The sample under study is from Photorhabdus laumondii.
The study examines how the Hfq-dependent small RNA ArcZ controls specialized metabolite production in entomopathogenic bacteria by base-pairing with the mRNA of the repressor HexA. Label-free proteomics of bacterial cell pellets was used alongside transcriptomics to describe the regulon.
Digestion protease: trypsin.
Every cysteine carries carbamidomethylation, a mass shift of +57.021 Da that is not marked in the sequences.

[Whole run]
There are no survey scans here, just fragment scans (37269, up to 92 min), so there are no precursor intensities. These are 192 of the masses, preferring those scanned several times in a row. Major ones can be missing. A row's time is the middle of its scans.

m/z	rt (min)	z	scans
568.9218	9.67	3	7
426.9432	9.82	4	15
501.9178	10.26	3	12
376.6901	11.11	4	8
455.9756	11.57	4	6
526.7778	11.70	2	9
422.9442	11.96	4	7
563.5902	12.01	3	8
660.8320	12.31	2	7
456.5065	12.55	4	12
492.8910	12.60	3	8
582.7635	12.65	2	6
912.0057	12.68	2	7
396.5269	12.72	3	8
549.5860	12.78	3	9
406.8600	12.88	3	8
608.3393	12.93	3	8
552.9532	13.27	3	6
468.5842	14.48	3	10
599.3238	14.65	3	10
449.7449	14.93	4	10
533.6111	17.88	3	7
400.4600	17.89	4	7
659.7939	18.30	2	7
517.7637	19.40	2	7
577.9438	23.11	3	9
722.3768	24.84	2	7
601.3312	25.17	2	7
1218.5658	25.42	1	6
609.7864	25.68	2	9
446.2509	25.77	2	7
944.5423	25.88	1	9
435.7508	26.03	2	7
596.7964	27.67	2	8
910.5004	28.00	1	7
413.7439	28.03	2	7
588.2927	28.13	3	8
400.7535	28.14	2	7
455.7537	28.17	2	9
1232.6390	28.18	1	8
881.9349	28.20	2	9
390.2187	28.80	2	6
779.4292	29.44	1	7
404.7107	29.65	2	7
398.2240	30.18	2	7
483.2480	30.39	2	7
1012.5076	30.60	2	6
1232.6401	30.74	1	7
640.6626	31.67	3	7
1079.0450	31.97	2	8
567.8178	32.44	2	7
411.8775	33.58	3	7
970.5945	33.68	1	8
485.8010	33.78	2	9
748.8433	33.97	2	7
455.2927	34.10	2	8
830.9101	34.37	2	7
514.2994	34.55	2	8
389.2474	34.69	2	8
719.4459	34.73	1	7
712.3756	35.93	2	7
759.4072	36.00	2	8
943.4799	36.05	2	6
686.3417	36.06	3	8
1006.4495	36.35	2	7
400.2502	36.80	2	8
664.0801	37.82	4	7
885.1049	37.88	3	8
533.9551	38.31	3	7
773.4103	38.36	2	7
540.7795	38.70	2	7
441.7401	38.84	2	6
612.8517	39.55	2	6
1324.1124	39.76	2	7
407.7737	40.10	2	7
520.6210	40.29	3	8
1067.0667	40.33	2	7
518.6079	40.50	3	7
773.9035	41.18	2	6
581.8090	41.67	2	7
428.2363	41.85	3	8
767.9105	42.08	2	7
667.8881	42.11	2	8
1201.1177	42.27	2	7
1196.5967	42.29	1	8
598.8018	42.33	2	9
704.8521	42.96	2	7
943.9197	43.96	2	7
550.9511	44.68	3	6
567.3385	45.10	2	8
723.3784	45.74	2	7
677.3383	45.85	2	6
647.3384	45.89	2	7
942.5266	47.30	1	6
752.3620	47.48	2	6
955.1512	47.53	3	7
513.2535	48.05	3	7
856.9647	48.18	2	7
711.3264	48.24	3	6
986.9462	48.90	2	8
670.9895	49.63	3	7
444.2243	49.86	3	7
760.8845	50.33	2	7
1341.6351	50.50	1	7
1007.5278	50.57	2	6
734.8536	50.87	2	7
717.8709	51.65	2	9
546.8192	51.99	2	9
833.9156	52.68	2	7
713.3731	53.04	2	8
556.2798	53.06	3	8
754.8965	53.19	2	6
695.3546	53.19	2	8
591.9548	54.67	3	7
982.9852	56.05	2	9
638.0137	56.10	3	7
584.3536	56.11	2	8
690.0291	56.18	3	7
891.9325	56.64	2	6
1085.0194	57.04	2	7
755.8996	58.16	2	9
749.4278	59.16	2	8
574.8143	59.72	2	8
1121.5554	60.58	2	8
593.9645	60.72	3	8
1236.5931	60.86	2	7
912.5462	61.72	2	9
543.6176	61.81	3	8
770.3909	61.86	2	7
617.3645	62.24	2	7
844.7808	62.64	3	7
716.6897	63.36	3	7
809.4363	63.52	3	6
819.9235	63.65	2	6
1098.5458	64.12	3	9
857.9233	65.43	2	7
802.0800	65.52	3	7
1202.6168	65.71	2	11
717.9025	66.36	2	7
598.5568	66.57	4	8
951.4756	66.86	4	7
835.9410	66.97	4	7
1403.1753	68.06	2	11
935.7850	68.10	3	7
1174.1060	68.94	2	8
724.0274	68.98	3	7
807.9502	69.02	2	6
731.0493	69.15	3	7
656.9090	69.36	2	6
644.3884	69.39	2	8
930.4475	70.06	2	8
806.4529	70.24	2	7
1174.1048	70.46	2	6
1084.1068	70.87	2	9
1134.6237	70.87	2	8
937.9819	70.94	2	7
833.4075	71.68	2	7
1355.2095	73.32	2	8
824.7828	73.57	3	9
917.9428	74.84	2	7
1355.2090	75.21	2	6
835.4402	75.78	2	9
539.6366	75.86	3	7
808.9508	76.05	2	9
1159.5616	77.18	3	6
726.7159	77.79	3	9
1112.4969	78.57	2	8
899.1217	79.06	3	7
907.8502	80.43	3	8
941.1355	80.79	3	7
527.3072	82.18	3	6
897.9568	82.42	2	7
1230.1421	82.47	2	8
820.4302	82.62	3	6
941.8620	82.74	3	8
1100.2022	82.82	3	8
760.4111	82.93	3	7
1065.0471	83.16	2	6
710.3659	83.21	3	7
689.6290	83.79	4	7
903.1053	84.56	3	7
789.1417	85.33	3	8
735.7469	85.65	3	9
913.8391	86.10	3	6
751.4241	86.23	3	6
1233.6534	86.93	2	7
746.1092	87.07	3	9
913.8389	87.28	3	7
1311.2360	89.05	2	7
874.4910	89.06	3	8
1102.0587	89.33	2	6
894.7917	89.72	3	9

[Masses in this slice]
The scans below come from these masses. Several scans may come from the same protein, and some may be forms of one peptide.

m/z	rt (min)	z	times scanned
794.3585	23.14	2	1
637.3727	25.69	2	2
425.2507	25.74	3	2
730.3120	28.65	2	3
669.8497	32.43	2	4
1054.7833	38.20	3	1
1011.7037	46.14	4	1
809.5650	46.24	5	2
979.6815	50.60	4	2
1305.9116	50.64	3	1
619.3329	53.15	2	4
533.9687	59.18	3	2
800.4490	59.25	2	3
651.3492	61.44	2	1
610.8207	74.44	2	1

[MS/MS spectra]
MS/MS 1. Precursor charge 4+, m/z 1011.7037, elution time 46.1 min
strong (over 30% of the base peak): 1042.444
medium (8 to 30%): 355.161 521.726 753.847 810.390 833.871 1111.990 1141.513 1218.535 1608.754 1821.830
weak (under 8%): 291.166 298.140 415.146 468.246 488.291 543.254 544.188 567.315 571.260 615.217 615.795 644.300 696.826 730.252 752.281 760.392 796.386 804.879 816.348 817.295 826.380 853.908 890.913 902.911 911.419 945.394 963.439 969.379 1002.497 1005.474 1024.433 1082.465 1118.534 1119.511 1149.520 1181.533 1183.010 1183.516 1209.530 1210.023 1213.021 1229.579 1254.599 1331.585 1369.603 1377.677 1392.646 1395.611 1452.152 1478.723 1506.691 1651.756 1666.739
Proposed peptide: KMPLHQFMSEYNLSDPSDDEAPEQIVPEGDTHDSGK, 90%
From: DUF945 family protein (GPY51_03915, A0A6L9JGS7)
Matched peaks: 291.166 [y(3)], 543.254 [y(5)], 644.300 [y(6)], 816.348 [y(8)], 945.394 [y(9)], 1042.444 [y(10)], 521.726 [y(10)^2], 1141.513 [y(11)], 571.260 [y(11)^2], 1254.599 [y(12)], 1608.754 [y(15)], 804.879 [y(15)^2], 1111.990 [y(21)^2], 1213.021 [y(23)^2], 1229.579 [b(10)], 1392.646 [b(11)], 696.826 [b(11)^2], 1506.691 [b(12)], 753.847 [b(12)^2], 810.390 [b(13)^2], 853.908 [b(14)^2], 1821.830 [b(15)], 911.419 [b(15)^2], 1183.010 [b(20)^2], 1218.535 [b(21)^2], 1331.585 [b(23)^2], 1395.611 [b(24)^2], 1452.152 [b(25)^2], 1024.433 [y(10)-H2O], 902.911 [b(15)-NH3^2], 1209.530 [b(21)-H2O^2], 1210.023 [b(21)-NH3^2], 298.140 [internal-EAP], 355.161 [internal-PEQ], 415.146 [internal-DPSD], 468.246 [internal-PEQI], 544.188 [internal-PSDDE], 567.315 [internal-PEQIV], 1183.516 [b(20)^2 M+1]

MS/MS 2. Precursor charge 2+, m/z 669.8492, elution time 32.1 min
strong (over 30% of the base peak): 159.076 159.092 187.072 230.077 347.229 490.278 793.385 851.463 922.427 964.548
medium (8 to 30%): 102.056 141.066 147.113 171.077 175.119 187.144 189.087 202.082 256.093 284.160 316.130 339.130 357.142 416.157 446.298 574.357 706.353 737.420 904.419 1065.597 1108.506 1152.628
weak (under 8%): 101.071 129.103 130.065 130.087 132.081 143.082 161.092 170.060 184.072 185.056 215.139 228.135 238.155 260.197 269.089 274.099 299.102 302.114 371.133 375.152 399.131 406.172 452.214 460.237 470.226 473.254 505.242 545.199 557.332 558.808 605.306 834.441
Proposed peptide: GESTINYQVSLK, 99%
From: DUF945 family protein (GPY51_03915, A0A6L9JGS7)
Matched peaks: 147.113 [y(1)], 260.197 [y(2)], 347.229 [y(3)], 446.298 [y(4)], 574.357 [y(5)], 737.420 [y(6)], 851.463 [y(7)], 964.548 [y(8)], 1065.597 [y(9)], 1152.628 [y(10)], 187.072 [b(2)], 375.152 [b(4)], 129.103 [y(1)-H2O], 130.087 [y(1)-NH3], 557.332 [y(5)-NH3], 834.441 [y(7)-NH3], 256.093 [b(3)-H2O], 357.142 [b(4)-H2O], 470.226 [b(5)-H2O], 159.076 [a(2)], 161.092 [internal-ST-CO], 171.077 [internal-ST-H2O], 187.144 [internal-TI-CO], 189.087 [internal-ST], 215.139 [internal-TI], 228.135 [internal-IN], 406.172 [internal-NYQ], 505.242 [internal-NYQV], 101.071 [imm. Q], 102.056 [imm. E]

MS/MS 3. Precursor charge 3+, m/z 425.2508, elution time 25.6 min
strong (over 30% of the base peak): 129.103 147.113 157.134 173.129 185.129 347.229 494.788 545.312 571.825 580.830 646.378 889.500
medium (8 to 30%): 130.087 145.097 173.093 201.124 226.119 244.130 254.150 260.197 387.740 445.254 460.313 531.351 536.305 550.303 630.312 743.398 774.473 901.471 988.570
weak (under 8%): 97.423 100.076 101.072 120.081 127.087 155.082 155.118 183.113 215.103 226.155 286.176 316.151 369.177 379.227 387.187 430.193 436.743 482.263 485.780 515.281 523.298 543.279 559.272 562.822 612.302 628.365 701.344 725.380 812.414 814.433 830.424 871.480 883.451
Proposed peptide: IATVDKDAISIK, 99%
From: DUF945 family protein (GPY51_03915, A0A6L9JGS7)
Matched peaks: 147.113 [y(1)], 260.197 [y(2)], 347.229 [y(3)], 460.313 [y(4)], 531.351 [y(5)], 646.378 [y(6)], 774.473 [y(7)], 387.740 [y(7)^2], 889.500 [y(8)], 445.254 [y(8)^2], 988.570 [y(9)], 494.788 [y(9)^2], 545.312 [y(10)^2], 580.830 [y(11)^2], 185.129 [b(2)], 286.176 [b(3)], 628.365 [b(6)], 743.398 [b(7)], 814.433 [b(8)], 129.103 [y(1)-H2O], 130.087 [y(1)-NH3], 379.227 [y(7)-NH3^2], 436.743 [y(8)-NH3^2], 485.780 [y(9)-H2O^2], 536.305 [y(10)-H2O^2], 571.825 [y(11)-H2O^2], 482.263 [b(5)-H2O], 725.380 [b(7)-H2O], 157.134 [a(2)], 145.097 [internal-AT-CO], 155.082 [internal-AT-H2O], 173.093 [internal-AT], 173.129 [internal-TV-CO], 183.113 [internal-TV-H2O], 201.124 [internal-TV], 215.103 [internal-VD], 244.130 [internal-DK], 316.151 [internal-TVD], 387.187 [internal-ATVD], 430.193 [internal-DKDA]

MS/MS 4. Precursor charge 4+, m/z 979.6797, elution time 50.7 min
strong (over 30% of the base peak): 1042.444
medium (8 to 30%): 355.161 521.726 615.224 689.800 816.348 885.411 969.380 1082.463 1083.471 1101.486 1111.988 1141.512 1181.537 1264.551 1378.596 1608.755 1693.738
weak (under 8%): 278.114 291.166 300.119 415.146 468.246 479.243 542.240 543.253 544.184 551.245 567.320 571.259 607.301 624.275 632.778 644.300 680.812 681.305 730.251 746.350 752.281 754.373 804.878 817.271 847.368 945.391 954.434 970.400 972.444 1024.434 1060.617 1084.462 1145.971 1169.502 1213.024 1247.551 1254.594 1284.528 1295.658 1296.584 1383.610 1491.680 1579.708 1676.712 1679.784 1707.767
Relative to scan 1, the neutral mass is about 128.10 Da lighter. Shared peaks include scan 1's y(10)^2, y(11), y(11)^2, y(12), y(15), y(15)^2, y(21)^2 and y(23)^2. Shifted by that mass, divided by the ion's charge: that scan's b(10) to 1101.486 (b(9) here), b(11) to 1264.551 (b(10) here), b(11)^2 to 632.778 (b(10)^2 here), b(12) to 1378.596 (b(11) here), b(12)^2 to 689.800 (b(11)^2 here).
Proposed peptide: MPLHQFMSEYNLSDPSDDEAPEQIVPEGDTHDSGK, 99%
From: DUF945 family protein (GPY51_03915, A0A6L9JGS7)
Matched peaks: 291.166 [y(3)], 543.253 [y(5)], 644.300 [y(6)], 816.348 [y(8)], 945.391 [y(9)], 1042.444 [y(10)], 521.726 [y(10)^2], 1141.512 [y(11)], 571.259 [y(11)^2], 1254.594 [y(12)], 1608.755 [y(15)], 804.878 [y(15)^2], 1679.784 [y(16)], 1111.988 [y(21)^2], 1169.502 [y(22)^2], 1213.024 [y(23)^2], 479.243 [b(4)], 607.301 [b(5)], 754.373 [b(6)], 885.411 [b(7)], 972.444 [b(8)], 1101.486 [b(9)], 551.245 [b(9)^2], 1264.551 [b(10)], 632.778 [b(10)^2], 1378.596 [b(11)], 689.800 [b(11)^2], 1491.680 [b(12)], 1693.738 [b(14)], 847.368 [b(14)^2], 1024.434 [y(10)-H2O], 954.434 [b(8)-H2O], 1083.471 [b(9)-H2O], 1084.462 [b(9)-NH3], 542.240 [b(9)-H2O^2], 1676.712 [b(14)-NH3], 1145.971 [b(20)-NH3^2], 278.114 [internal-YN], 300.119 [internal-SDP], 355.161 [internal-PEQ], 415.146 [internal-DPSD], 468.246 [internal-PEQI], 544.184 [internal-PSDDE], 567.320 [internal-PEQIV], 615.224 [internal-PSDDEA]

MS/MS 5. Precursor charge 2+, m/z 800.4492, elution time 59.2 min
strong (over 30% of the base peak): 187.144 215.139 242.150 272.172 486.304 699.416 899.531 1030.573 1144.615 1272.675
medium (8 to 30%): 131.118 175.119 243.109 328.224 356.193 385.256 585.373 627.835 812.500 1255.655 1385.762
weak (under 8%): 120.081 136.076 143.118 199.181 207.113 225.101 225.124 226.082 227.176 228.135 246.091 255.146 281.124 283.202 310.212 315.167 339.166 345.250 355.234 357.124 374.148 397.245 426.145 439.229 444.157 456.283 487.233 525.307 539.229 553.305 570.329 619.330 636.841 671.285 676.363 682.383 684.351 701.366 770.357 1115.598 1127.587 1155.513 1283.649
Proposed peptide: TLIQNMSLNVTLPR, 99%
From: DUF945 family protein (GPY51_03915, A0A6L9JGS7)
Matched peaks: 175.119 [y(1)], 272.172 [y(2)], 385.256 [y(3)], 486.304 [y(4)], 585.373 [y(5)], 699.416 [y(6)], 812.500 [y(7)], 899.531 [y(8)], 1030.573 [y(9)], 1144.615 [y(10)], 1272.675 [y(11)], 636.841 [y(11)^2], 1385.762 [y(12)], 215.139 [b(2)], 328.224 [b(3)], 456.283 [b(4)], 570.329 [b(5)], 701.366 [b(6)], 255.146 [y(2)-NH3], 682.383 [y(6)-NH3], 1127.587 [y(10)-NH3], 1255.655 [y(11)-NH3], 627.835 [y(11)-H2O^2], 310.212 [b(3)-H2O], 187.144 [a(2)], 199.181 [internal-LI-CO], 227.176 [internal-LI], 228.135 [internal-LN], 242.150 [internal-IQ], 243.109 [internal-QN], 246.091 [internal-NM], 315.167 [internal-SLN], 355.234 [internal-LIQ], 356.193 [internal-IQN], 374.148 [internal-QNM], 487.233 [internal-IQNM]

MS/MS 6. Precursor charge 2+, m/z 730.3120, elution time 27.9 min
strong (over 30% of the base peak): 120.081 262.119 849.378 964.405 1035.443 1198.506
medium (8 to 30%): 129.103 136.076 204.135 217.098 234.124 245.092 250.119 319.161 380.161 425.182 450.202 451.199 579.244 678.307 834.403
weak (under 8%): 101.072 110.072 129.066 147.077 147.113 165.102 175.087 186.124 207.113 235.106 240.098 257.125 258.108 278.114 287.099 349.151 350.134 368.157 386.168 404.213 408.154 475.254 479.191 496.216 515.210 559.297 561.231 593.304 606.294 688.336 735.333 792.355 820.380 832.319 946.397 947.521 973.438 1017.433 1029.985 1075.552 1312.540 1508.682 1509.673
Proposed peptide: FNYADGNVEMN(+0.98)GK, 99%
From: DUF945 family protein (GPY51_03915, A0A6L9JGS7)
Matched peaks: 147.113 [y(1)], 204.135 [y(2)], 319.161 [y(3)], 450.202 [y(4)], 579.244 [y(5)], 678.307 [y(6)], 792.355 [y(7)], 849.378 [y(8)], 964.405 [y(9)], 1035.443 [y(10)], 1198.506 [y(11)], 1312.540 [y(12)], 262.119 [b(2)], 425.182 [b(3)], 496.216 [b(4)], 129.103 [y(1)-H2O], 186.124 [y(2)-H2O], 561.231 [y(5)-H2O], 946.397 [y(9)-H2O], 1017.433 [y(10)-H2O], 245.092 [b(2)-NH3], 408.154 [b(3)-NH3], 479.191 [b(4)-NH3], 234.124 [a(2)], 207.113 [internal-YA-CO], 235.106 [internal-YA], 250.119 [internal-NY-CO], 278.114 [internal-NY], 287.099 [internal-DGN], 349.151 [internal-NYA], 350.134 [internal-YAD], 386.168 [internal-DGNV], 120.081 [imm. F], 136.076 [imm. Y]

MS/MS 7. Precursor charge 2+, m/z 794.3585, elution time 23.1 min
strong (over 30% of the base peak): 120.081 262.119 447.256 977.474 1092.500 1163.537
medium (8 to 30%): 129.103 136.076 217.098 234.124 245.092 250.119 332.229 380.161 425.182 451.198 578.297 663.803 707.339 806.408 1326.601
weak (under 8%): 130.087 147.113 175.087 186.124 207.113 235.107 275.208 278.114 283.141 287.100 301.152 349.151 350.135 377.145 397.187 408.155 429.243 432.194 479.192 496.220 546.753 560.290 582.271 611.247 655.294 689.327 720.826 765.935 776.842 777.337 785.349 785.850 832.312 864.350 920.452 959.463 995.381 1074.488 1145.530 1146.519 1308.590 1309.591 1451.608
Against scan 6, the neutral mass is about 128.09 Da heavier. Recurring here: scan 6's b(2), b(3), b(4) and y(1). Shifted by that mass: scan 6's y(2) to 332.229 (y(3) here), y(3) to 447.256 (y(4) here), y(4) to 578.297 (y(5) here), y(5) to 707.339 (y(6) here), y(6) to 806.408 (y(7) here).
Proposed peptide: FNYADGNVEMN(+0.98)GKK, 99%
From: DUF945 family protein (GPY51_03915, A0A6L9JGS7)
Matched peaks: 147.113 [y(1)], 275.208 [y(2)], 332.229 [y(3)], 447.256 [y(4)], 578.297 [y(5)], 707.339 [y(6)], 806.408 [y(7)], 920.452 [y(8)], 977.474 [y(9)], 1092.500 [y(10)], 546.753 [y(10)^2], 1163.537 [y(11)], 582.271 [y(11)^2], 1326.601 [y(12)], 663.803 [y(12)^2], 720.826 [y(13)^2], 262.119 [b(2)], 425.182 [b(3)], 496.220 [b(4)], 611.247 [b(5)], 129.103 [y(1)-H2O], 130.087 [y(1)-NH3], 429.243 [y(4)-H2O], 689.327 [y(6)-H2O], 959.463 [y(9)-H2O], 1074.488 [y(10)-H2O], 1145.530 [y(11)-H2O], 1146.519 [y(11)-NH3], 1308.590 [y(12)-H2O], 655.294 [y(12)-NH3^2], 245.092 [b(2)-NH3], 408.155 [b(3)-NH3], 479.192 [b(4)-NH3], 864.350 [b(8)-NH3], 234.124 [a(2)], 397.187 [a(3)], 785.349 [precursor-H2O^2], 785.850 [precursor-NH3^2], 186.124 [internal-GK], 207.113 [internal-YA-CO], 235.107 [internal-YA], 250.119 [internal-NY-CO], 278.114 [internal-NY], 287.100 [internal-DGN], 301.152 [internal-N(+0.98)GK], 349.151 [internal-NYA], 350.135 [internal-YAD], 432.194 [internal-MN(+0.98)GK], 120.081 [imm. F], 136.076 [imm. Y], 1309.591 [y(12)-H2O M+1]

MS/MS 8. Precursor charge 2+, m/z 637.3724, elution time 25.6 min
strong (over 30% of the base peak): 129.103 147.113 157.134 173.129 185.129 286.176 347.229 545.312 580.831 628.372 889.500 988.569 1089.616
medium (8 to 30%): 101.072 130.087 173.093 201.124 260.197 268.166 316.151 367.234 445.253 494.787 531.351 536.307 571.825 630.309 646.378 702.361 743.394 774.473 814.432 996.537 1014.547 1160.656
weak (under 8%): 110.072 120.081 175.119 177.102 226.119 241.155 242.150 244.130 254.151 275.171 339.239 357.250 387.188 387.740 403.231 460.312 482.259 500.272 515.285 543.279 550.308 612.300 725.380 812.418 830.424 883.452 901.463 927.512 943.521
The same neutral mass as scan 3, in a different charge state and at about the same time. The peaks in common include that scan's y(7), y(7)^2, y(8), y(8)^2, y(9), y(9)^2, y(10)^2 and y(11)^2.
Proposed peptide: IATVDKDAISIK, 99%
From: DUF945 family protein (GPY51_03915, A0A6L9JGS7)
Matched peaks: 147.113 [y(1)], 260.197 [y(2)], 347.229 [y(3)], 460.312 [y(4)], 531.351 [y(5)], 646.378 [y(6)], 774.473 [y(7)], 387.740 [y(7)^2], 889.500 [y(8)], 445.253 [y(8)^2], 988.569 [y(9)], 494.787 [y(9)^2], 1089.616 [y(10)], 545.312 [y(10)^2], 1160.656 [y(11)], 580.831 [y(11)^2], 185.129 [b(2)], 286.176 [b(3)], 500.272 [b(5)], 628.372 [b(6)], 743.394 [b(7)], 814.432 [b(8)], 927.512 [b(9)], 1014.547 [b(10)], 129.103 [y(1)-H2O], 130.087 [y(1)-NH3], 536.307 [y(10)-H2O^2], 571.825 [y(11)-H2O^2], 268.166 [b(3)-H2O], 367.234 [b(4)-H2O], 482.259 [b(5)-H2O], 725.380 [b(7)-H2O], 996.537 [b(10)-H2O], 157.134 [a(2)], 173.093 [internal-AT], 173.129 [internal-TV-CO], 201.124 [internal-TV], 244.130 [internal-DK], 316.151 [internal-TVD], 387.188 [internal-ATVD]

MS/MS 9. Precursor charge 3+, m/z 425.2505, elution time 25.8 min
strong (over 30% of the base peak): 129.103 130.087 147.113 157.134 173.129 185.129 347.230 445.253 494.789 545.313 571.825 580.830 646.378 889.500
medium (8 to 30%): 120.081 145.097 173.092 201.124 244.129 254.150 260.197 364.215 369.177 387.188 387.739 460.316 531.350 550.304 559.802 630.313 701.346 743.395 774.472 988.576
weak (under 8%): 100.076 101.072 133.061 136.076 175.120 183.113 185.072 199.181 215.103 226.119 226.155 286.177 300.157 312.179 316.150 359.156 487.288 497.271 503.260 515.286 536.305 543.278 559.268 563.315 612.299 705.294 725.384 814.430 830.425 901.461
The same neutral mass as scan 8, in a different charge state and at about the same time. The peaks in common include scan 8's y(7), y(7)^2, y(8), y(8)^2, y(9), y(9)^2, y(10)^2 and y(11)^2.
Proposed peptide: IATVDKDAISIK, 99%
From: DUF945 family protein (GPY51_03915, A0A6L9JGS7)
Matched peaks: 147.113 [y(1)], 260.197 [y(2)], 347.230 [y(3)], 460.316 [y(4)], 531.350 [y(5)], 646.378 [y(6)], 774.472 [y(7)], 387.739 [y(7)^2], 889.500 [y(8)], 445.253 [y(8)^2], 988.576 [y(9)], 494.789 [y(9)^2], 545.313 [y(10)^2], 580.830 [y(11)^2], 185.129 [b(2)], 286.177 [b(3)], 743.395 [b(7)], 814.430 [b(8)], 129.103 [y(1)-H2O], 130.087 [y(1)-NH3], 536.305 [y(10)-H2O^2], 571.825 [y(11)-H2O^2], 725.384 [b(7)-H2O], 157.134 [a(2)], 145.097 [internal-AT-CO], 173.092 [internal-AT], 173.129 [internal-TV-CO], 183.113 [internal-TV-H2O], 201.124 [internal-TV], 215.103 [internal-VD], 244.129 [internal-DK], 300.157 [internal-DAI], 316.150 [internal-TVD], 359.156 [internal-DKD], 387.188 [internal-ATVD]

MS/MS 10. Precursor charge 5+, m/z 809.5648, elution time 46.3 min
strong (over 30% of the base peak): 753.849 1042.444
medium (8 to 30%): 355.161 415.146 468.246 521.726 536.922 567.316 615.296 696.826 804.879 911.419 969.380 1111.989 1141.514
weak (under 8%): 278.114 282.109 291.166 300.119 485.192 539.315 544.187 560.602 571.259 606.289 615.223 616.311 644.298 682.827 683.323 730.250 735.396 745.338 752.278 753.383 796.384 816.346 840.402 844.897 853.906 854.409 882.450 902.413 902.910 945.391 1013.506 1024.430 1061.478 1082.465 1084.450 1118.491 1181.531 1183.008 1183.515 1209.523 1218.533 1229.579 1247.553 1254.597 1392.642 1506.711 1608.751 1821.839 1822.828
Same neutral mass as scan 1, at another charge and at about the same time. Recurring here: that scan's y(10), y(10)^2, y(11), y(11)^2, y(12), y(15), y(15)^2 and y(21)^2.
Proposed peptide: KMPLHQFMSEYNLSDPSDDEAPEQIVPEGDTHDSGK, 99%
From: DUF945 family protein (GPY51_03915, A0A6L9JGS7)
Matched peaks: 291.166 [y(3)], 644.298 [y(6)], 816.346 [y(8)], 945.391 [y(9)], 1042.444 [y(10)], 521.726 [y(10)^2], 1141.514 [y(11)], 571.259 [y(11)^2], 1254.597 [y(12)], 1608.751 [y(15)], 804.879 [y(15)^2], 536.922 [y(15)^3], 840.402 [y(16)^2], 560.602 [y(16)^3], 1111.989 [y(21)^2], 735.396 [b(6)], 1013.506 [b(8)], 1229.579 [b(10)], 615.296 [b(10)^2], 1392.642 [b(11)], 696.826 [b(11)^2], 753.849 [b(12)^2], 853.906 [b(14)^2], 1821.839 [b(15)], 911.419 [b(15)^2], 1118.491 [b(19)^2], 1183.008 [b(20)^2], 1218.533 [b(21)^2], 1024.430 [y(10)-H2O], 682.827 [y(13)-H2O^2], 683.323 [y(13)-NH3^2], 606.289 [b(10)-H2O^2], 745.338 [b(12)-NH3^2], 844.897 [b(14)-H2O^2], 902.413 [b(15)-H2O^2], 902.910 [b(15)-NH3^2], 1209.523 [b(21)-H2O^2], 278.114 [internal-YN], 282.109 [internal-SDP-H2O], 300.119 [internal-SDP], 355.161 [internal-PEQ], 415.146 [internal-DPSD], 468.246 [internal-PEQI], 544.187 [internal-PSDDE], 567.316 [internal-PEQIV], 615.223 [internal-PSDDEA], 854.409 [b(14)^2 M+1], 1183.515 [b(20)^2 M+1], 1822.828 [b(15) M+1]

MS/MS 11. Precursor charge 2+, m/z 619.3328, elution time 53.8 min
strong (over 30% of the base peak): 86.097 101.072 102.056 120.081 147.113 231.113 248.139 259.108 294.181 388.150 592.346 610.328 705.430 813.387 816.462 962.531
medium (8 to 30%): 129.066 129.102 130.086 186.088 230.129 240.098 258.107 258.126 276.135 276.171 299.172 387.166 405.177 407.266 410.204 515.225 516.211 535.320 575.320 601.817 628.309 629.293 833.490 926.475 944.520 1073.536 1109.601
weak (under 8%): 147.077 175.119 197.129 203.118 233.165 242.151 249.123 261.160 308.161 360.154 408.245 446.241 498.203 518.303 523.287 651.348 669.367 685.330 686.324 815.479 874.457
Proposed peptide: QFEQLGQLFK, 99%
From: DUF945 family protein (GPY51_03915, A0A6L9JGS7)
Matched peaks: 147.113 [y(1)], 294.181 [y(2)], 407.266 [y(3)], 535.320 [y(4)], 592.346 [y(5)], 705.430 [y(6)], 833.490 [y(7)], 962.531 [y(8)], 1109.601 [y(9)], 276.135 [b(2)], 405.177 [b(3)], 129.102 [y(1)-H2O], 130.086 [y(1)-NH3], 276.171 [y(2)-H2O], 518.303 [y(4)-NH3], 575.320 [y(5)-NH3], 816.462 [y(7)-NH3], 258.126 [b(2)-H2O], 259.108 [b(2)-NH3], 387.166 [b(3)-H2O], 388.150 [b(3)-NH3], 515.225 [b(4)-H2O], 516.211 [b(4)-NH3], 628.309 [b(5)-H2O], 629.293 [b(5)-NH3], 685.330 [b(6)-H2O], 813.387 [b(7)-H2O], 926.475 [b(8)-H2O], 1073.536 [b(9)-H2O], 101.072 [a(1)], 248.139 [a(2)], 610.328 [precursor-H2O^2], 186.088 [internal-GQ], 233.165 [internal-LF-CO], 240.098 [internal-EQ-H2O], 242.151 [internal-QL], 258.107 [internal-EQ], 261.160 [internal-LF], 299.172 [internal-QLG], 446.241 [internal-GQLF], 86.097 [imm. L/I], 102.056 [imm. E], 120.081 [imm. F], 686.324 [b(6)-H2O M+1]

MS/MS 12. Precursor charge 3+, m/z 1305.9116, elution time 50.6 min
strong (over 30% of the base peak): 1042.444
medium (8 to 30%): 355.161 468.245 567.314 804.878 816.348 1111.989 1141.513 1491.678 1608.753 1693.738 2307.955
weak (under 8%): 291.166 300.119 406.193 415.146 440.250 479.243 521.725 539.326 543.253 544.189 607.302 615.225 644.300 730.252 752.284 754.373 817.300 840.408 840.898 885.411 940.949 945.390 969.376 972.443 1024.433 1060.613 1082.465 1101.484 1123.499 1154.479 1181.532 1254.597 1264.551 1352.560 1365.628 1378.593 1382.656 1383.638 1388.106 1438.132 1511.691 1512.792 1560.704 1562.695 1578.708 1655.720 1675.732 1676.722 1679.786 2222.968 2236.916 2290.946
The same neutral mass as scan 4, at another charge and at about the same time. Shared peaks include scan 4's y(10), y(10)^2, y(11), y(12), y(15), y(15)^2, y(16) and y(21)^2.
Proposed peptide: MPLHQFMSEYNLSDPSDDEAPEQIVPEGDTHDSGK, 99%
From: DUF945 family protein (GPY51_03915, A0A6L9JGS7)
Matched peaks: 291.166 [y(3)], 406.193 [y(4)], 543.253 [y(5)], 644.300 [y(6)], 816.348 [y(8)], 945.390 [y(9)], 1042.444 [y(10)], 521.725 [y(10)^2], 1141.513 [y(11)], 1254.597 [y(12)], 1382.656 [y(13)], 1511.691 [y(14)], 1608.753 [y(15)], 804.878 [y(15)^2], 1679.786 [y(16)], 2222.968 [y(21)], 1111.989 [y(21)^2], 479.243 [b(4)], 607.302 [b(5)], 754.373 [b(6)], 885.411 [b(7)], 972.443 [b(8)], 1101.484 [b(9)], 1264.551 [b(10)], 1378.593 [b(11)], 1491.678 [b(12)], 1578.708 [b(13)], 1693.738 [b(14)], 2236.916 [b(19)], 2307.955 [b(20)], 1154.479 [b(20)^2], 1388.106 [b(24)^2], 1024.433 [y(10)-H2O], 1123.499 [y(11)-H2O], 1365.628 [y(13)-NH3], 1560.704 [b(13)-H2O], 1675.732 [b(14)-H2O], 1676.722 [b(14)-NH3], 2290.946 [b(20)-NH3], 300.119 [internal-SDP], 355.161 [internal-PEQ], 415.146 [internal-DPSD], 468.245 [internal-PEQI], 544.189 [internal-PSDDE], 567.314 [internal-PEQIV], 615.225 [internal-PSDDEA], 1383.638 [y(13) M+1]

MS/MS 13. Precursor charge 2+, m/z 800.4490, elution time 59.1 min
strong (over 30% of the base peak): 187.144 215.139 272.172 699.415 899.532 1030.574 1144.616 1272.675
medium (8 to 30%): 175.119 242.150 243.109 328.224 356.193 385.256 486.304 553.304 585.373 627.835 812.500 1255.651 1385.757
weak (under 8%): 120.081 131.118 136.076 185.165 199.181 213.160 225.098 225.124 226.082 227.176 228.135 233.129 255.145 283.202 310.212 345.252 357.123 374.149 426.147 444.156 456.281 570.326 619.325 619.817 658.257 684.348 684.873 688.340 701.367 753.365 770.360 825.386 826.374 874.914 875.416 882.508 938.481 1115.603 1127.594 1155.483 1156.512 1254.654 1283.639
The same precursor as scan 5 and at about the same time. The peaks in common include scan 5's y(5), y(6), y(7), y(8), y(9), y(10), y(11) and y(12).
Proposed peptide: TLIQNMSLNVTLPR, 99%
From: DUF945 family protein (GPY51_03915, A0A6L9JGS7)
Matched peaks: 175.119 [y(1)], 272.172 [y(2)], 385.256 [y(3)], 486.304 [y(4)], 585.373 [y(5)], 699.415 [y(6)], 812.500 [y(7)], 899.532 [y(8)], 1030.574 [y(9)], 1144.616 [y(10)], 1272.675 [y(11)], 1385.757 [y(12)], 215.139 [b(2)], 328.224 [b(3)], 456.281 [b(4)], 570.326 [b(5)], 701.367 [b(6)], 255.145 [y(2)-NH3], 882.508 [y(8)-NH3], 1127.594 [y(10)-NH3], 1254.654 [y(11)-H2O], 1255.651 [y(11)-NH3], 627.835 [y(11)-H2O^2], 684.873 [y(12)-NH3^2], 310.212 [b(3)-H2O], 553.304 [b(5)-NH3], 187.144 [a(2)], 199.181 [internal-LI-CO], 227.176 [internal-LI], 228.135 [internal-LN], 242.150 [internal-IQ], 243.109 [internal-QN], 356.193 [internal-IQN], 374.149 [internal-QNM]

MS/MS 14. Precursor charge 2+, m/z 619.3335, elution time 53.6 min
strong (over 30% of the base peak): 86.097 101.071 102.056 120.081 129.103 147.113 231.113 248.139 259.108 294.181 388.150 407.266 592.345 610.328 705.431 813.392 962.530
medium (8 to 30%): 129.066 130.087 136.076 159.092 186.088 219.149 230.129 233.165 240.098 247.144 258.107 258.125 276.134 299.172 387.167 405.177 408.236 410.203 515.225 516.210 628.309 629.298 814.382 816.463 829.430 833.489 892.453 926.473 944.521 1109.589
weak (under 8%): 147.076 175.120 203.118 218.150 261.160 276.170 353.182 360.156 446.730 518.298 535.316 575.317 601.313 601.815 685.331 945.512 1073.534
The same precursor as scan 11 and at about the same time. The peaks in common include scan 11's b(3), y(1), y(2), y(3), y(5), y(6), y(7) and y(8).
Proposed peptide: QFEQLGQLFK, 99%
From: DUF945 family protein (GPY51_03915, A0A6L9JGS7)
Matched peaks: 147.113 [y(1)], 294.181 [y(2)], 407.266 [y(3)], 592.345 [y(5)], 705.431 [y(6)], 833.489 [y(7)], 962.530 [y(8)], 276.134 [b(2)], 405.177 [b(3)], 129.103 [y(1)-H2O], 130.087 [y(1)-NH3], 276.170 [y(2)-H2O], 518.298 [y(4)-NH3], 575.317 [y(5)-NH3], 816.463 [y(7)-NH3], 945.512 [y(8)-NH3], 258.125 [b(2)-H2O], 259.108 [b(2)-NH3], 387.167 [b(3)-H2O], 388.150 [b(3)-NH3], 515.225 [b(4)-H2O], 516.210 [b(4)-NH3], 628.309 [b(5)-H2O], 629.298 [b(5)-NH3], 685.331 [b(6)-H2O], 813.392 [b(7)-H2O], 926.473 [b(8)-H2O], 1073.534 [b(9)-H2O], 101.071 [a(1)], 248.139 [a(2)], 610.328 [precursor-H2O^2], 186.088 [internal-GQ], 233.165 [internal-LF-CO], 240.098 [internal-EQ-H2O], 258.107 [internal-EQ], 261.160 [internal-LF], 299.172 [internal-QLG], 86.097 [imm. L/I], 102.056 [imm. E], 120.081 [imm. F], 814.382 [b(7)-H2O M+1]

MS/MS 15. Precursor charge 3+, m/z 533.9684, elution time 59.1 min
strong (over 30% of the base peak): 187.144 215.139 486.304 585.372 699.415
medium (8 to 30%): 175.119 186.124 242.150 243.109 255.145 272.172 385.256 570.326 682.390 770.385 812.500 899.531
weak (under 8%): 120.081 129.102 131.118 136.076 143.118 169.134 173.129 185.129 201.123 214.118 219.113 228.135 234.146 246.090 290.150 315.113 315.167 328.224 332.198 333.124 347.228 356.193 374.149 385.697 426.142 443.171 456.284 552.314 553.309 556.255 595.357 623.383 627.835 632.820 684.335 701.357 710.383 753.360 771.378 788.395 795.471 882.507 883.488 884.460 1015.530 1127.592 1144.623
The same neutral mass as scan 13, at another charge and at about the same time. Recurring here: scan 13's y(2), y(3), y(4), y(5), y(6), y(7), y(8) and y(10).
Proposed peptide: TLIQNMSLNVTLPR, 99%
From: DUF945 family protein (GPY51_03915, A0A6L9JGS7)
Matched peaks: 175.119 [y(1)], 272.172 [y(2)], 385.256 [y(3)], 486.304 [y(4)], 585.372 [y(5)], 699.415 [y(6)], 812.500 [y(7)], 899.531 [y(8)], 1144.623 [y(10)], 215.139 [b(2)], 328.224 [b(3)], 456.284 [b(4)], 570.326 [b(5)], 788.395 [b(7)], 1015.530 [b(9)], 255.145 [y(2)-NH3], 682.390 [y(6)-NH3], 795.471 [y(7)-NH3], 882.507 [y(8)-NH3], 1127.592 [y(10)-NH3], 627.835 [y(11)-H2O^2], 552.314 [b(5)-H2O], 684.335 [b(6)-NH3], 770.385 [b(7)-H2O], 771.378 [b(7)-NH3], 884.460 [b(8)-NH3], 187.144 [a(2)], 173.129 [internal-SL-CO], 186.124 [internal-NV-CO], 201.123 [internal-SL], 214.118 [internal-NV], 228.135 [internal-LN], 242.150 [internal-IQ], 243.109 [internal-QN], 246.090 [internal-NM], 315.113 [internal-NMS-H2O], 315.167 [internal-SLN], 333.124 [internal-NMS], 356.193 [internal-IQN], 374.149 [internal-QNM]

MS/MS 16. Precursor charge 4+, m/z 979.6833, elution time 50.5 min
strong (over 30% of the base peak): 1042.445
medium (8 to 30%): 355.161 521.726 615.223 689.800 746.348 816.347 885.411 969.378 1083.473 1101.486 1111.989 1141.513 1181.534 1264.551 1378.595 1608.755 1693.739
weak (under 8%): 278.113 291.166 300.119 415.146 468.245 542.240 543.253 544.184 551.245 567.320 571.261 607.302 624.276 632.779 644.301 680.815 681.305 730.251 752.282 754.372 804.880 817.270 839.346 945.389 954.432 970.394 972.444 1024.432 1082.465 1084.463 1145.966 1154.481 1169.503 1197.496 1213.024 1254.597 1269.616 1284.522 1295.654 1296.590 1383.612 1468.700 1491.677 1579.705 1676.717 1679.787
The same neutral mass as scan 12, in a different charge state and at about the same time. The peaks in common include scan 12's y(10), y(10)^2, y(11), y(12), y(15), y(15)^2, y(16) and y(21)^2.
Proposed peptide: MPLHQFMSEYNLSDPSDDEAPEQIVPEGDTHDSGK, 99%
From: DUF945 family protein (GPY51_03915, A0A6L9JGS7)
Matched peaks: 291.166 [y(3)], 543.253 [y(5)], 644.301 [y(6)], 816.347 [y(8)], 945.389 [y(9)], 1042.445 [y(10)], 521.726 [y(10)^2], 1141.513 [y(11)], 571.261 [y(11)^2], 1254.597 [y(12)], 1608.755 [y(15)], 804.880 [y(15)^2], 1679.787 [y(16)], 1111.989 [y(21)^2], 1169.503 [y(22)^2], 1213.024 [y(23)^2], 607.302 [b(5)], 754.372 [b(6)], 885.411 [b(7)], 972.444 [b(8)], 1101.486 [b(9)], 551.245 [b(9)^2], 1264.551 [b(10)], 632.779 [b(10)^2], 1378.595 [b(11)], 689.800 [b(11)^2], 1491.677 [b(12)], 746.348 [b(12)^2], 1693.739 [b(14)], 1154.481 [b(20)^2], 1024.432 [y(10)-H2O], 954.432 [b(8)-H2O], 1083.473 [b(9)-H2O], 1084.463 [b(9)-NH3], 542.240 [b(9)-H2O^2], 1676.717 [b(14)-NH3], 1145.966 [b(20)-NH3^2], 278.113 [internal-YN], 300.119 [internal-SDP], 355.161 [internal-PEQ], 415.146 [internal-DPSD], 468.245 [internal-PEQI], 544.184 [internal-PSDDE], 567.320 [internal-PEQIV], 615.223 [internal-PSDDEA]

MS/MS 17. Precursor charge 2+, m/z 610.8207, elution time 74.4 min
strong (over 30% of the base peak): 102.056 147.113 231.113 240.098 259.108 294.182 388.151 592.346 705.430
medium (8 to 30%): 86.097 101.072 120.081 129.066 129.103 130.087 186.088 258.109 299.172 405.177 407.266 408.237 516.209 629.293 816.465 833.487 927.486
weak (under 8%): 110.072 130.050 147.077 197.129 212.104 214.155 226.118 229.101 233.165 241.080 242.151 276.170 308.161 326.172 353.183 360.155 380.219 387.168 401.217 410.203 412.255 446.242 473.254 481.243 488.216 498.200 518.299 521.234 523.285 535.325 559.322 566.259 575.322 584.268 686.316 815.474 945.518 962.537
Relative to scan 11, this peptide measures about 17.02 Da lighter. The peaks in common include scan 11's y(1), y(2), y(3), y(4), y(5), y(6), y(7) and y(8). Moved by the same mass: that scan's b(2) to 259.108, b(3) to 388.151.
Proposed peptide: (-17.03)-QFEQLGQLFK, 99%
From: DUF945 family protein (GPY51_03915, A0A6L9JGS7)
Matched peaks: 147.113 [y(1)], 294.182 [y(2)], 407.266 [y(3)], 535.325 [y(4)], 592.346 [y(5)], 705.430 [y(6)], 833.487 [y(7)], 962.537 [y(8)], 259.108 [b(2)], 388.151 [b(3)], 516.209 [b(4)], 629.293 [b(5)], 686.316 [b(6)], 129.103 [y(1)-H2O], 130.087 [y(1)-NH3], 276.170 [y(2)-H2O], 518.299 [y(4)-NH3], 575.322 [y(5)-NH3], 816.465 [y(7)-NH3], 473.254 [y(8)-NH3^2], 498.200 [b(4)-H2O], 231.113 [a(2)], 360.155 [a(3)], 488.216 [a(4)], 186.088 [internal-GQ], 214.155 [internal-QL-CO], 240.098 [internal-EQ-H2O], 242.151 [internal-QL], 258.109 [internal-EQ], 299.172 [internal-QLG], 387.168 [internal-FEQ-H2O], 405.177 [internal-FEQ], 412.255 [internal-LGQL], 446.242 [internal-GQLF], 86.097 [imm. L/I], 101.072 [imm. Q], 102.056 [imm. E], 120.081 [imm. F]

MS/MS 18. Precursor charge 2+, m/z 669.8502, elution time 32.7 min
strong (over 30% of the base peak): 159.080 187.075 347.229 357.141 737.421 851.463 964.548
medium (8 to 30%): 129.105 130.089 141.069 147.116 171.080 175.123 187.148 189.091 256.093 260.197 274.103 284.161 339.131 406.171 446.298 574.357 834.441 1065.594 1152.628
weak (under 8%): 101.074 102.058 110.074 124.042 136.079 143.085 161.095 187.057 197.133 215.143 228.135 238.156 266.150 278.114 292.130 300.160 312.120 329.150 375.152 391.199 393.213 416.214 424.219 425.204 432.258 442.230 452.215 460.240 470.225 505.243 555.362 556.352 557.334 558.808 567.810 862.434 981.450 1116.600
The same precursor as scan 2. Recurring here: scan 2's y(3), y(4), y(5), y(6), y(7), y(8), y(9) and y(10).
Proposed peptide: GESTINYQVSLK, 99%
From: DUF945 family protein (GPY51_03915, A0A6L9JGS7)
Matched peaks: 260.197 [y(2)], 347.229 [y(3)], 446.298 [y(4)], 574.357 [y(5)], 737.421 [y(6)], 851.463 [y(7)], 964.548 [y(8)], 1065.594 [y(9)], 1152.628 [y(10)], 274.103 [b(3)], 375.152 [b(4)], 129.105 [y(1)-H2O], 556.352 [y(5)-H2O], 557.334 [y(5)-NH3], 834.441 [y(7)-NH3], 567.810 [y(10)-H2O^2], 256.093 [b(3)-H2O], 357.141 [b(4)-H2O], 470.225 [b(5)-H2O], 161.095 [internal-ST-CO], 171.080 [internal-ST-H2O], 187.148 [internal-TI-CO], 189.091 [internal-ST], 197.133 [internal-TI-H2O], 215.143 [internal-TI], 228.135 [internal-IN], 278.114 [internal-NY], 292.130 [internal-YQ], 391.199 [internal-INY], 406.171 [internal-NYQ], 416.214 [internal-STIN], 505.243 [internal-NYQV], 101.074 [imm. Q], 102.058 [imm. E]

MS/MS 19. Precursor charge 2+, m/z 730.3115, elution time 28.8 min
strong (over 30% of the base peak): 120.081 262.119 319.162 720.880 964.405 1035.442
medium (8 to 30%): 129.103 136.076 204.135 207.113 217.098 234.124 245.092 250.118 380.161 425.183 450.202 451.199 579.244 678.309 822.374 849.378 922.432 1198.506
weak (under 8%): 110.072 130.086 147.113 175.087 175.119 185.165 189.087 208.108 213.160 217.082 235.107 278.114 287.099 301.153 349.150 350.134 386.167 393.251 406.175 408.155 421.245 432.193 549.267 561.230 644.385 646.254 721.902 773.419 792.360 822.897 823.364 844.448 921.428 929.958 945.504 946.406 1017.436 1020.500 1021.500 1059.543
The same precursor as scan 6. The peaks in common include scan 6's y(4), y(5), y(6), y(7), y(8), y(9), y(10) and y(11).
Proposed peptide: FNYADGNVEMN(+0.98)GK, 99%
From: DUF945 family protein (GPY51_03915, A0A6L9JGS7)
Matched peaks: 147.113 [y(1)], 204.135 [y(2)], 319.162 [y(3)], 450.202 [y(4)], 579.244 [y(5)], 678.309 [y(6)], 792.360 [y(7)], 849.378 [y(8)], 964.405 [y(9)], 1035.442 [y(10)], 1198.506 [y(11)], 262.119 [b(2)], 425.183 [b(3)], 129.103 [y(1)-H2O], 130.086 [y(1)-NH3], 301.153 [y(3)-H2O], 432.193 [y(4)-H2O], 561.230 [y(5)-H2O], 1017.436 [y(10)-H2O], 245.092 [b(2)-NH3], 408.155 [b(3)-NH3], 234.124 [a(2)], 207.113 [internal-YA-CO], 235.107 [internal-YA], 250.118 [internal-NY-CO], 278.114 [internal-NY], 287.099 [internal-DGN], 349.150 [internal-NYA], 350.134 [internal-YAD], 386.167 [internal-DGNV], 120.081 [imm. F], 136.076 [imm. Y], 451.199 [y(4) M+1]

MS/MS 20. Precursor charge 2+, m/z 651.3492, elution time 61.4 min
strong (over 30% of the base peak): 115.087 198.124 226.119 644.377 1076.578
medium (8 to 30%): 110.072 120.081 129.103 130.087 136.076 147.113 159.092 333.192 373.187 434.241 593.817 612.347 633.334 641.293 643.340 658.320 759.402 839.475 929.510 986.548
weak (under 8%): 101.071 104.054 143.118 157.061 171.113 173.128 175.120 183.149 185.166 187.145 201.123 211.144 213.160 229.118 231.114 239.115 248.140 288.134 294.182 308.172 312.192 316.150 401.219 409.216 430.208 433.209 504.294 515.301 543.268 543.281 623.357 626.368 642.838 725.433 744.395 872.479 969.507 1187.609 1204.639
Proposed peptide: PQFGIDPLTWK, 99%
From: DUF945 family protein (GPY51_03915, A0A6L9JGS7)
Matched peaks: 147.113 [y(1)], 333.192 [y(2)], 434.241 [y(3)], 644.377 [y(5)], 759.402 [y(6)], 929.510 [y(8)], 1076.578 [y(9)], 1204.639 [y(10)], 226.119 [b(2)], 373.187 [b(3)], 430.208 [b(4)], 658.320 [b(6)], 969.507 [b(9)], 129.103 [y(1)-H2O], 130.087 [y(1)-NH3], 626.368 [y(5)-H2O], 1187.609 [y(10)-NH3], 593.817 [y(10)-H2O^2], 641.293 [b(6)-NH3], 198.124 [a(2)], 642.838 [precursor-NH3^2], 143.118 [internal-GI-CO], 171.113 [internal-GI], 183.149 [internal-PL-CO], 201.123 [internal-ID-CO], 211.144 [internal-PL], 229.118 [internal-ID], 288.134 [internal-TW], 294.182 [internal-PLT-H2O], 312.192 [internal-PLT], 401.219 [internal-LTW], 433.209 [internal-FGID], 101.071 [imm. Q], 120.081 [imm. F], 159.092 [imm. W], 643.340 [precursor-NH3^2 M+1]

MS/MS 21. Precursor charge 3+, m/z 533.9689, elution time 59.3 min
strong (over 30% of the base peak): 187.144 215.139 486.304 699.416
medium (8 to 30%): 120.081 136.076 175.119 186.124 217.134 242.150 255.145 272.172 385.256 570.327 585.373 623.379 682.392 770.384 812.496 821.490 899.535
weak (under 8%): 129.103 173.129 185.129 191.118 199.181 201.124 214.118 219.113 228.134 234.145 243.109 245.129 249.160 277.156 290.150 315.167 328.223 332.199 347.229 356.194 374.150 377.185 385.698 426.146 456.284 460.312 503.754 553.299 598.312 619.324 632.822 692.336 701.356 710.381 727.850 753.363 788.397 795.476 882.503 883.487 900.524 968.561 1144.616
Same neutral mass as scan 5, in a different charge state and at about the same time. The peaks in common include that scan's y(2), y(3), y(4), y(5), y(6), y(7), y(8) and y(10).
Proposed peptide: TLIQNMSLNVTLPR, 99%
From: DUF945 family protein (GPY51_03915, A0A6L9JGS7)
Matched peaks: 175.119 [y(1)], 272.172 [y(2)], 385.256 [y(3)], 486.304 [y(4)], 585.373 [y(5)], 699.416 [y(6)], 812.496 [y(7)], 899.535 [y(8)], 1144.616 [y(10)], 215.139 [b(2)], 328.223 [b(3)], 456.284 [b(4)], 570.327 [b(5)], 788.397 [b(7)], 255.145 [y(2)-NH3], 682.392 [y(6)-NH3], 795.476 [y(7)-NH3], 882.503 [y(8)-NH3], 553.299 [b(5)-NH3], 770.384 [b(7)-H2O], 187.144 [a(2)], 173.129 [internal-SL-CO], 186.124 [internal-NV-CO], 201.124 [internal-SL], 214.118 [internal-NV], 228.134 [internal-LN], 242.150 [internal-IQ], 243.109 [internal-QN], 315.167 [internal-SLN], 356.194 [internal-IQN], 374.150 [internal-QNM], 900.524 [y(8) M+1]

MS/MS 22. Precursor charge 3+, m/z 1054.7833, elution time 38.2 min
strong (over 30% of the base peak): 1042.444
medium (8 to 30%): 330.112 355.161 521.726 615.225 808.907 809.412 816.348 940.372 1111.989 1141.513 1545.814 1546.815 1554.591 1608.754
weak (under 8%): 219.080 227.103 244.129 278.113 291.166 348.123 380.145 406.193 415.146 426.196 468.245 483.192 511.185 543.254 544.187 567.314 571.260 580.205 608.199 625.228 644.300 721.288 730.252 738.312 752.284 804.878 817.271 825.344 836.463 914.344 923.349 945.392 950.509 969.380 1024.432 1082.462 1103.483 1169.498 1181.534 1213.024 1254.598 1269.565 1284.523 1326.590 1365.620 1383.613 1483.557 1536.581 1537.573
Compared with scan 4, the neutral mass is about 753.36 Da lighter. Shared peaks include scan 4's y(11), y(11)^2, y(12), y(15), y(15)^2, y(21)^2, y(22)^2 and y(23)^2. Shifted by that mass: that scan's b(8) to 219.080 (b(2) here), b(9) to 348.123 (b(3) here), b(10) to 511.185 (b(4) here), b(11) to 625.228 (b(5) here), b(12) to 738.312 (b(6) here).
Proposed peptide: MSEYNLSDPSDDEAPEQIVPEGDTHDSGK, 99%
From: DUF945 family protein (GPY51_03915, A0A6L9JGS7)
Matched peaks: 291.166 [y(3)], 406.193 [y(4)], 543.254 [y(5)], 644.300 [y(6)], 816.348 [y(8)], 945.392 [y(9)], 1042.444 [y(10)], 521.726 [y(10)^2], 1141.513 [y(11)], 571.260 [y(11)^2], 1254.598 [y(12)], 1608.754 [y(15)], 804.878 [y(15)^2], 1111.989 [y(21)^2], 1169.498 [y(22)^2], 1213.024 [y(23)^2], 1269.565 [y(24)^2], 1326.590 [y(25)^2], 219.080 [b(2)], 348.123 [b(3)], 511.185 [b(4)], 625.228 [b(5)], 738.312 [b(6)], 825.344 [b(7)], 940.372 [b(8)], 1483.557 [b(13)], 1554.591 [b(14)], 1024.432 [y(10)-H2O], 1365.620 [y(13)-NH3], 1103.483 [y(21)-NH3^2], 330.112 [b(3)-H2O], 608.199 [b(5)-NH3], 721.288 [b(6)-NH3], 923.349 [b(8)-NH3], 1536.581 [b(14)-H2O], 1537.573 [b(14)-NH3], 483.192 [a(4)], 227.103 [internal-PE], 278.113 [internal-YN], 355.161 [internal-PEQ], 380.145 [internal-SEY], 415.146 [internal-DPSD], 426.196 [internal-APEQ], 468.245 [internal-PEQI], 544.187 [internal-PSDDE], 567.314 [internal-PEQIV], 615.225 [internal-PSDDEA]

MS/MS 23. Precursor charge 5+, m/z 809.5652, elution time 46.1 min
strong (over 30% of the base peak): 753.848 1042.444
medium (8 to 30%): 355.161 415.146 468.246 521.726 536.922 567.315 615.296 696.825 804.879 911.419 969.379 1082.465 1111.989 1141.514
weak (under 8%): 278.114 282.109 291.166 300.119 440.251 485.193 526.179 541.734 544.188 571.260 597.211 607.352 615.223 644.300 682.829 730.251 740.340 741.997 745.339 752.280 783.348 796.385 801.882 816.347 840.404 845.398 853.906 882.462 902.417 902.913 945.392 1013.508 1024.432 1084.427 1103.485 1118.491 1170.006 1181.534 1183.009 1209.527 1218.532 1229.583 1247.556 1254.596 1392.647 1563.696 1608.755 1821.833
Same precursor as scan 10 and at about the same time. The peaks in common include that scan's y(11), y(11)^2, y(12), y(15), y(15)^2, y(15)^3, y(16)^2 and y(21)^2.
Proposed peptide: KMPLHQFMSEYNLSDPSDDEAPEQIVPEGDTHDSGK, 99%
From: DUF945 family protein (GPY51_03915, A0A6L9JGS7)
Matched peaks: 291.166 [y(3)], 644.300 [y(6)], 816.347 [y(8)], 945.392 [y(9)], 1042.444 [y(10)], 521.726 [y(10)^2], 1141.514 [y(11)], 571.260 [y(11)^2], 1254.596 [y(12)], 1608.755 [y(15)], 804.879 [y(15)^2], 536.922 [y(15)^3], 840.404 [y(16)^2], 1111.989 [y(21)^2], 882.462 [b(7)], 1013.508 [b(8)], 1229.583 [b(10)], 615.296 [b(10)^2], 1392.647 [b(11)], 696.825 [b(11)^2], 753.848 [b(12)^2], 853.906 [b(14)^2], 1821.833 [b(15)], 911.419 [b(15)^2], 1118.491 [b(19)^2], 1183.009 [b(20)^2], 1218.532 [b(21)^2], 1024.432 [y(10)-H2O], 682.829 [y(13)-H2O^2], 1103.485 [y(21)-NH3^2], 745.339 [b(12)-NH3^2], 801.882 [b(13)-NH3^2], 845.398 [b(14)-NH3^2], 902.417 [b(15)-H2O^2], 902.913 [b(15)-NH3^2], 1209.527 [b(21)-H2O^2], 278.114 [internal-YN], 282.109 [internal-SDP-H2O], 300.119 [internal-SDP], 355.161 [internal-PEQ], 415.146 [internal-DPSD], 468.246 [internal-PEQI], 544.188 [internal-PSDDE], 567.315 [internal-PEQIV], 615.223 [internal-PSDDEA]

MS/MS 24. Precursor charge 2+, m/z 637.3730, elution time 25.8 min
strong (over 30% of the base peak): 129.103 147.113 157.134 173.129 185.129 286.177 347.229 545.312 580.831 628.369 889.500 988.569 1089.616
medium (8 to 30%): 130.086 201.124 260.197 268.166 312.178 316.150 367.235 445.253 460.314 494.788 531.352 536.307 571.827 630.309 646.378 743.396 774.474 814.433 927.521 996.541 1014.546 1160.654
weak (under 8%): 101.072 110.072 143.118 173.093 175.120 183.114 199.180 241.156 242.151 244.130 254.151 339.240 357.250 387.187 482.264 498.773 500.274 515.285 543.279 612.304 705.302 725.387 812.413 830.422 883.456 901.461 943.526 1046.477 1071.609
Same neutral mass as scan 3, at another charge and at about the same time. Recurring here: scan 3's y(6), y(7), y(8), y(8)^2, y(9), y(9)^2, y(10)^2 and y(11)^2.
Proposed peptide: IATVDKDAISIK, 99%
From: DUF945 family protein (GPY51_03915, A0A6L9JGS7)
Matched peaks: 147.113 [y(1)], 260.197 [y(2)], 347.229 [y(3)], 460.314 [y(4)], 531.352 [y(5)], 646.378 [y(6)], 774.474 [y(7)], 889.500 [y(8)], 445.253 [y(8)^2], 988.569 [y(9)], 494.788 [y(9)^2], 1089.616 [y(10)], 545.312 [y(10)^2], 1160.654 [y(11)], 580.831 [y(11)^2], 185.129 [b(2)], 286.177 [b(3)], 500.274 [b(5)], 628.369 [b(6)], 743.396 [b(7)], 814.433 [b(8)], 927.521 [b(9)], 1014.546 [b(10)], 129.103 [y(1)-H2O], 130.086 [y(1)-NH3], 1071.609 [y(10)-H2O], 536.307 [y(10)-H2O^2], 571.827 [y(11)-H2O^2], 268.166 [b(3)-H2O], 367.235 [b(4)-H2O], 482.264 [b(5)-H2O], 725.387 [b(7)-H2O], 996.541 [b(10)-H2O], 498.773 [b(10)-H2O^2], 157.134 [a(2)], 173.093 [internal-AT], 173.129 [internal-TV-CO], 183.114 [internal-TV-H2O], 201.124 [internal-TV], 244.130 [internal-DK], 316.150 [internal-TVD], 387.187 [internal-ATVD]

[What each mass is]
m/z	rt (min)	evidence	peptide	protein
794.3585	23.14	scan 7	FNYADGNVEMN(+0.98)GKK	DUF945 family protein (A0A6L9JGS7)
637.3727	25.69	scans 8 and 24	IATVDKDAISIK	DUF945 family protein (A0A6L9JGS7)
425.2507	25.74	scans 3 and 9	IATVDKDAISIK	DUF945 family protein (A0A6L9JGS7)
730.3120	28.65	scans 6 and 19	FNYADGNVEMN(+0.98)GK	DUF945 family protein (A0A6L9JGS7)
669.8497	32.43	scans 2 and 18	GESTINYQVSLK	DUF945 family protein (A0A6L9JGS7)
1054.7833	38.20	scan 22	MSEYNLSDPSDDEAPEQIVPEGDTHDSGK	DUF945 family protein (A0A6L9JGS7)
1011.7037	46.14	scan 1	KMPLHQFMSEYNLSDPSDDEAPEQIVPEGDTHDSGK	DUF945 family protein (A0A6L9JGS7)
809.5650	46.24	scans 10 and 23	KMPLHQFMSEYNLSDPSDDEAPEQIVPEGDTHDSGK	DUF945 family protein (A0A6L9JGS7)
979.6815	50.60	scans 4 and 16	MPLHQFMSEYNLSDPSDDEAPEQIVPEGDTHDSGK	DUF945 family protein (A0A6L9JGS7)
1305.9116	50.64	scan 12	MPLHQFMSEYNLSDPSDDEAPEQIVPEGDTHDSGK	DUF945 family protein (A0A6L9JGS7)
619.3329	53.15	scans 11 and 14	QFEQLGQLFK	DUF945 family protein (A0A6L9JGS7)
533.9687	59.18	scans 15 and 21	TLIQNMSLNVTLPR	DUF945 family protein (A0A6L9JGS7)
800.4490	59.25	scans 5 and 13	TLIQNMSLNVTLPR	DUF945 family protein (A0A6L9JGS7)
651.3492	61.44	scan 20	PQFGIDPLTWK	DUF945 family protein (A0A6L9JGS7)
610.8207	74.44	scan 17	(-17.03)-QFEQLGQLFK	DUF945 family protein (A0A6L9JGS7)

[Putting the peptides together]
- Scans 1, 2, 3, 4, 5, 6, 7, 8, 9, 10, 11, 12, 13, 14, 15, 16, 17, 18, 19, 20, 21, 22, 23 and 24: 10 peptides of DUF945 family protein (GPY51_03915, A0A6L9JGS7). These scans cover residues 345-355, 359-370, 390-403 and 434-504 of its 515 residues.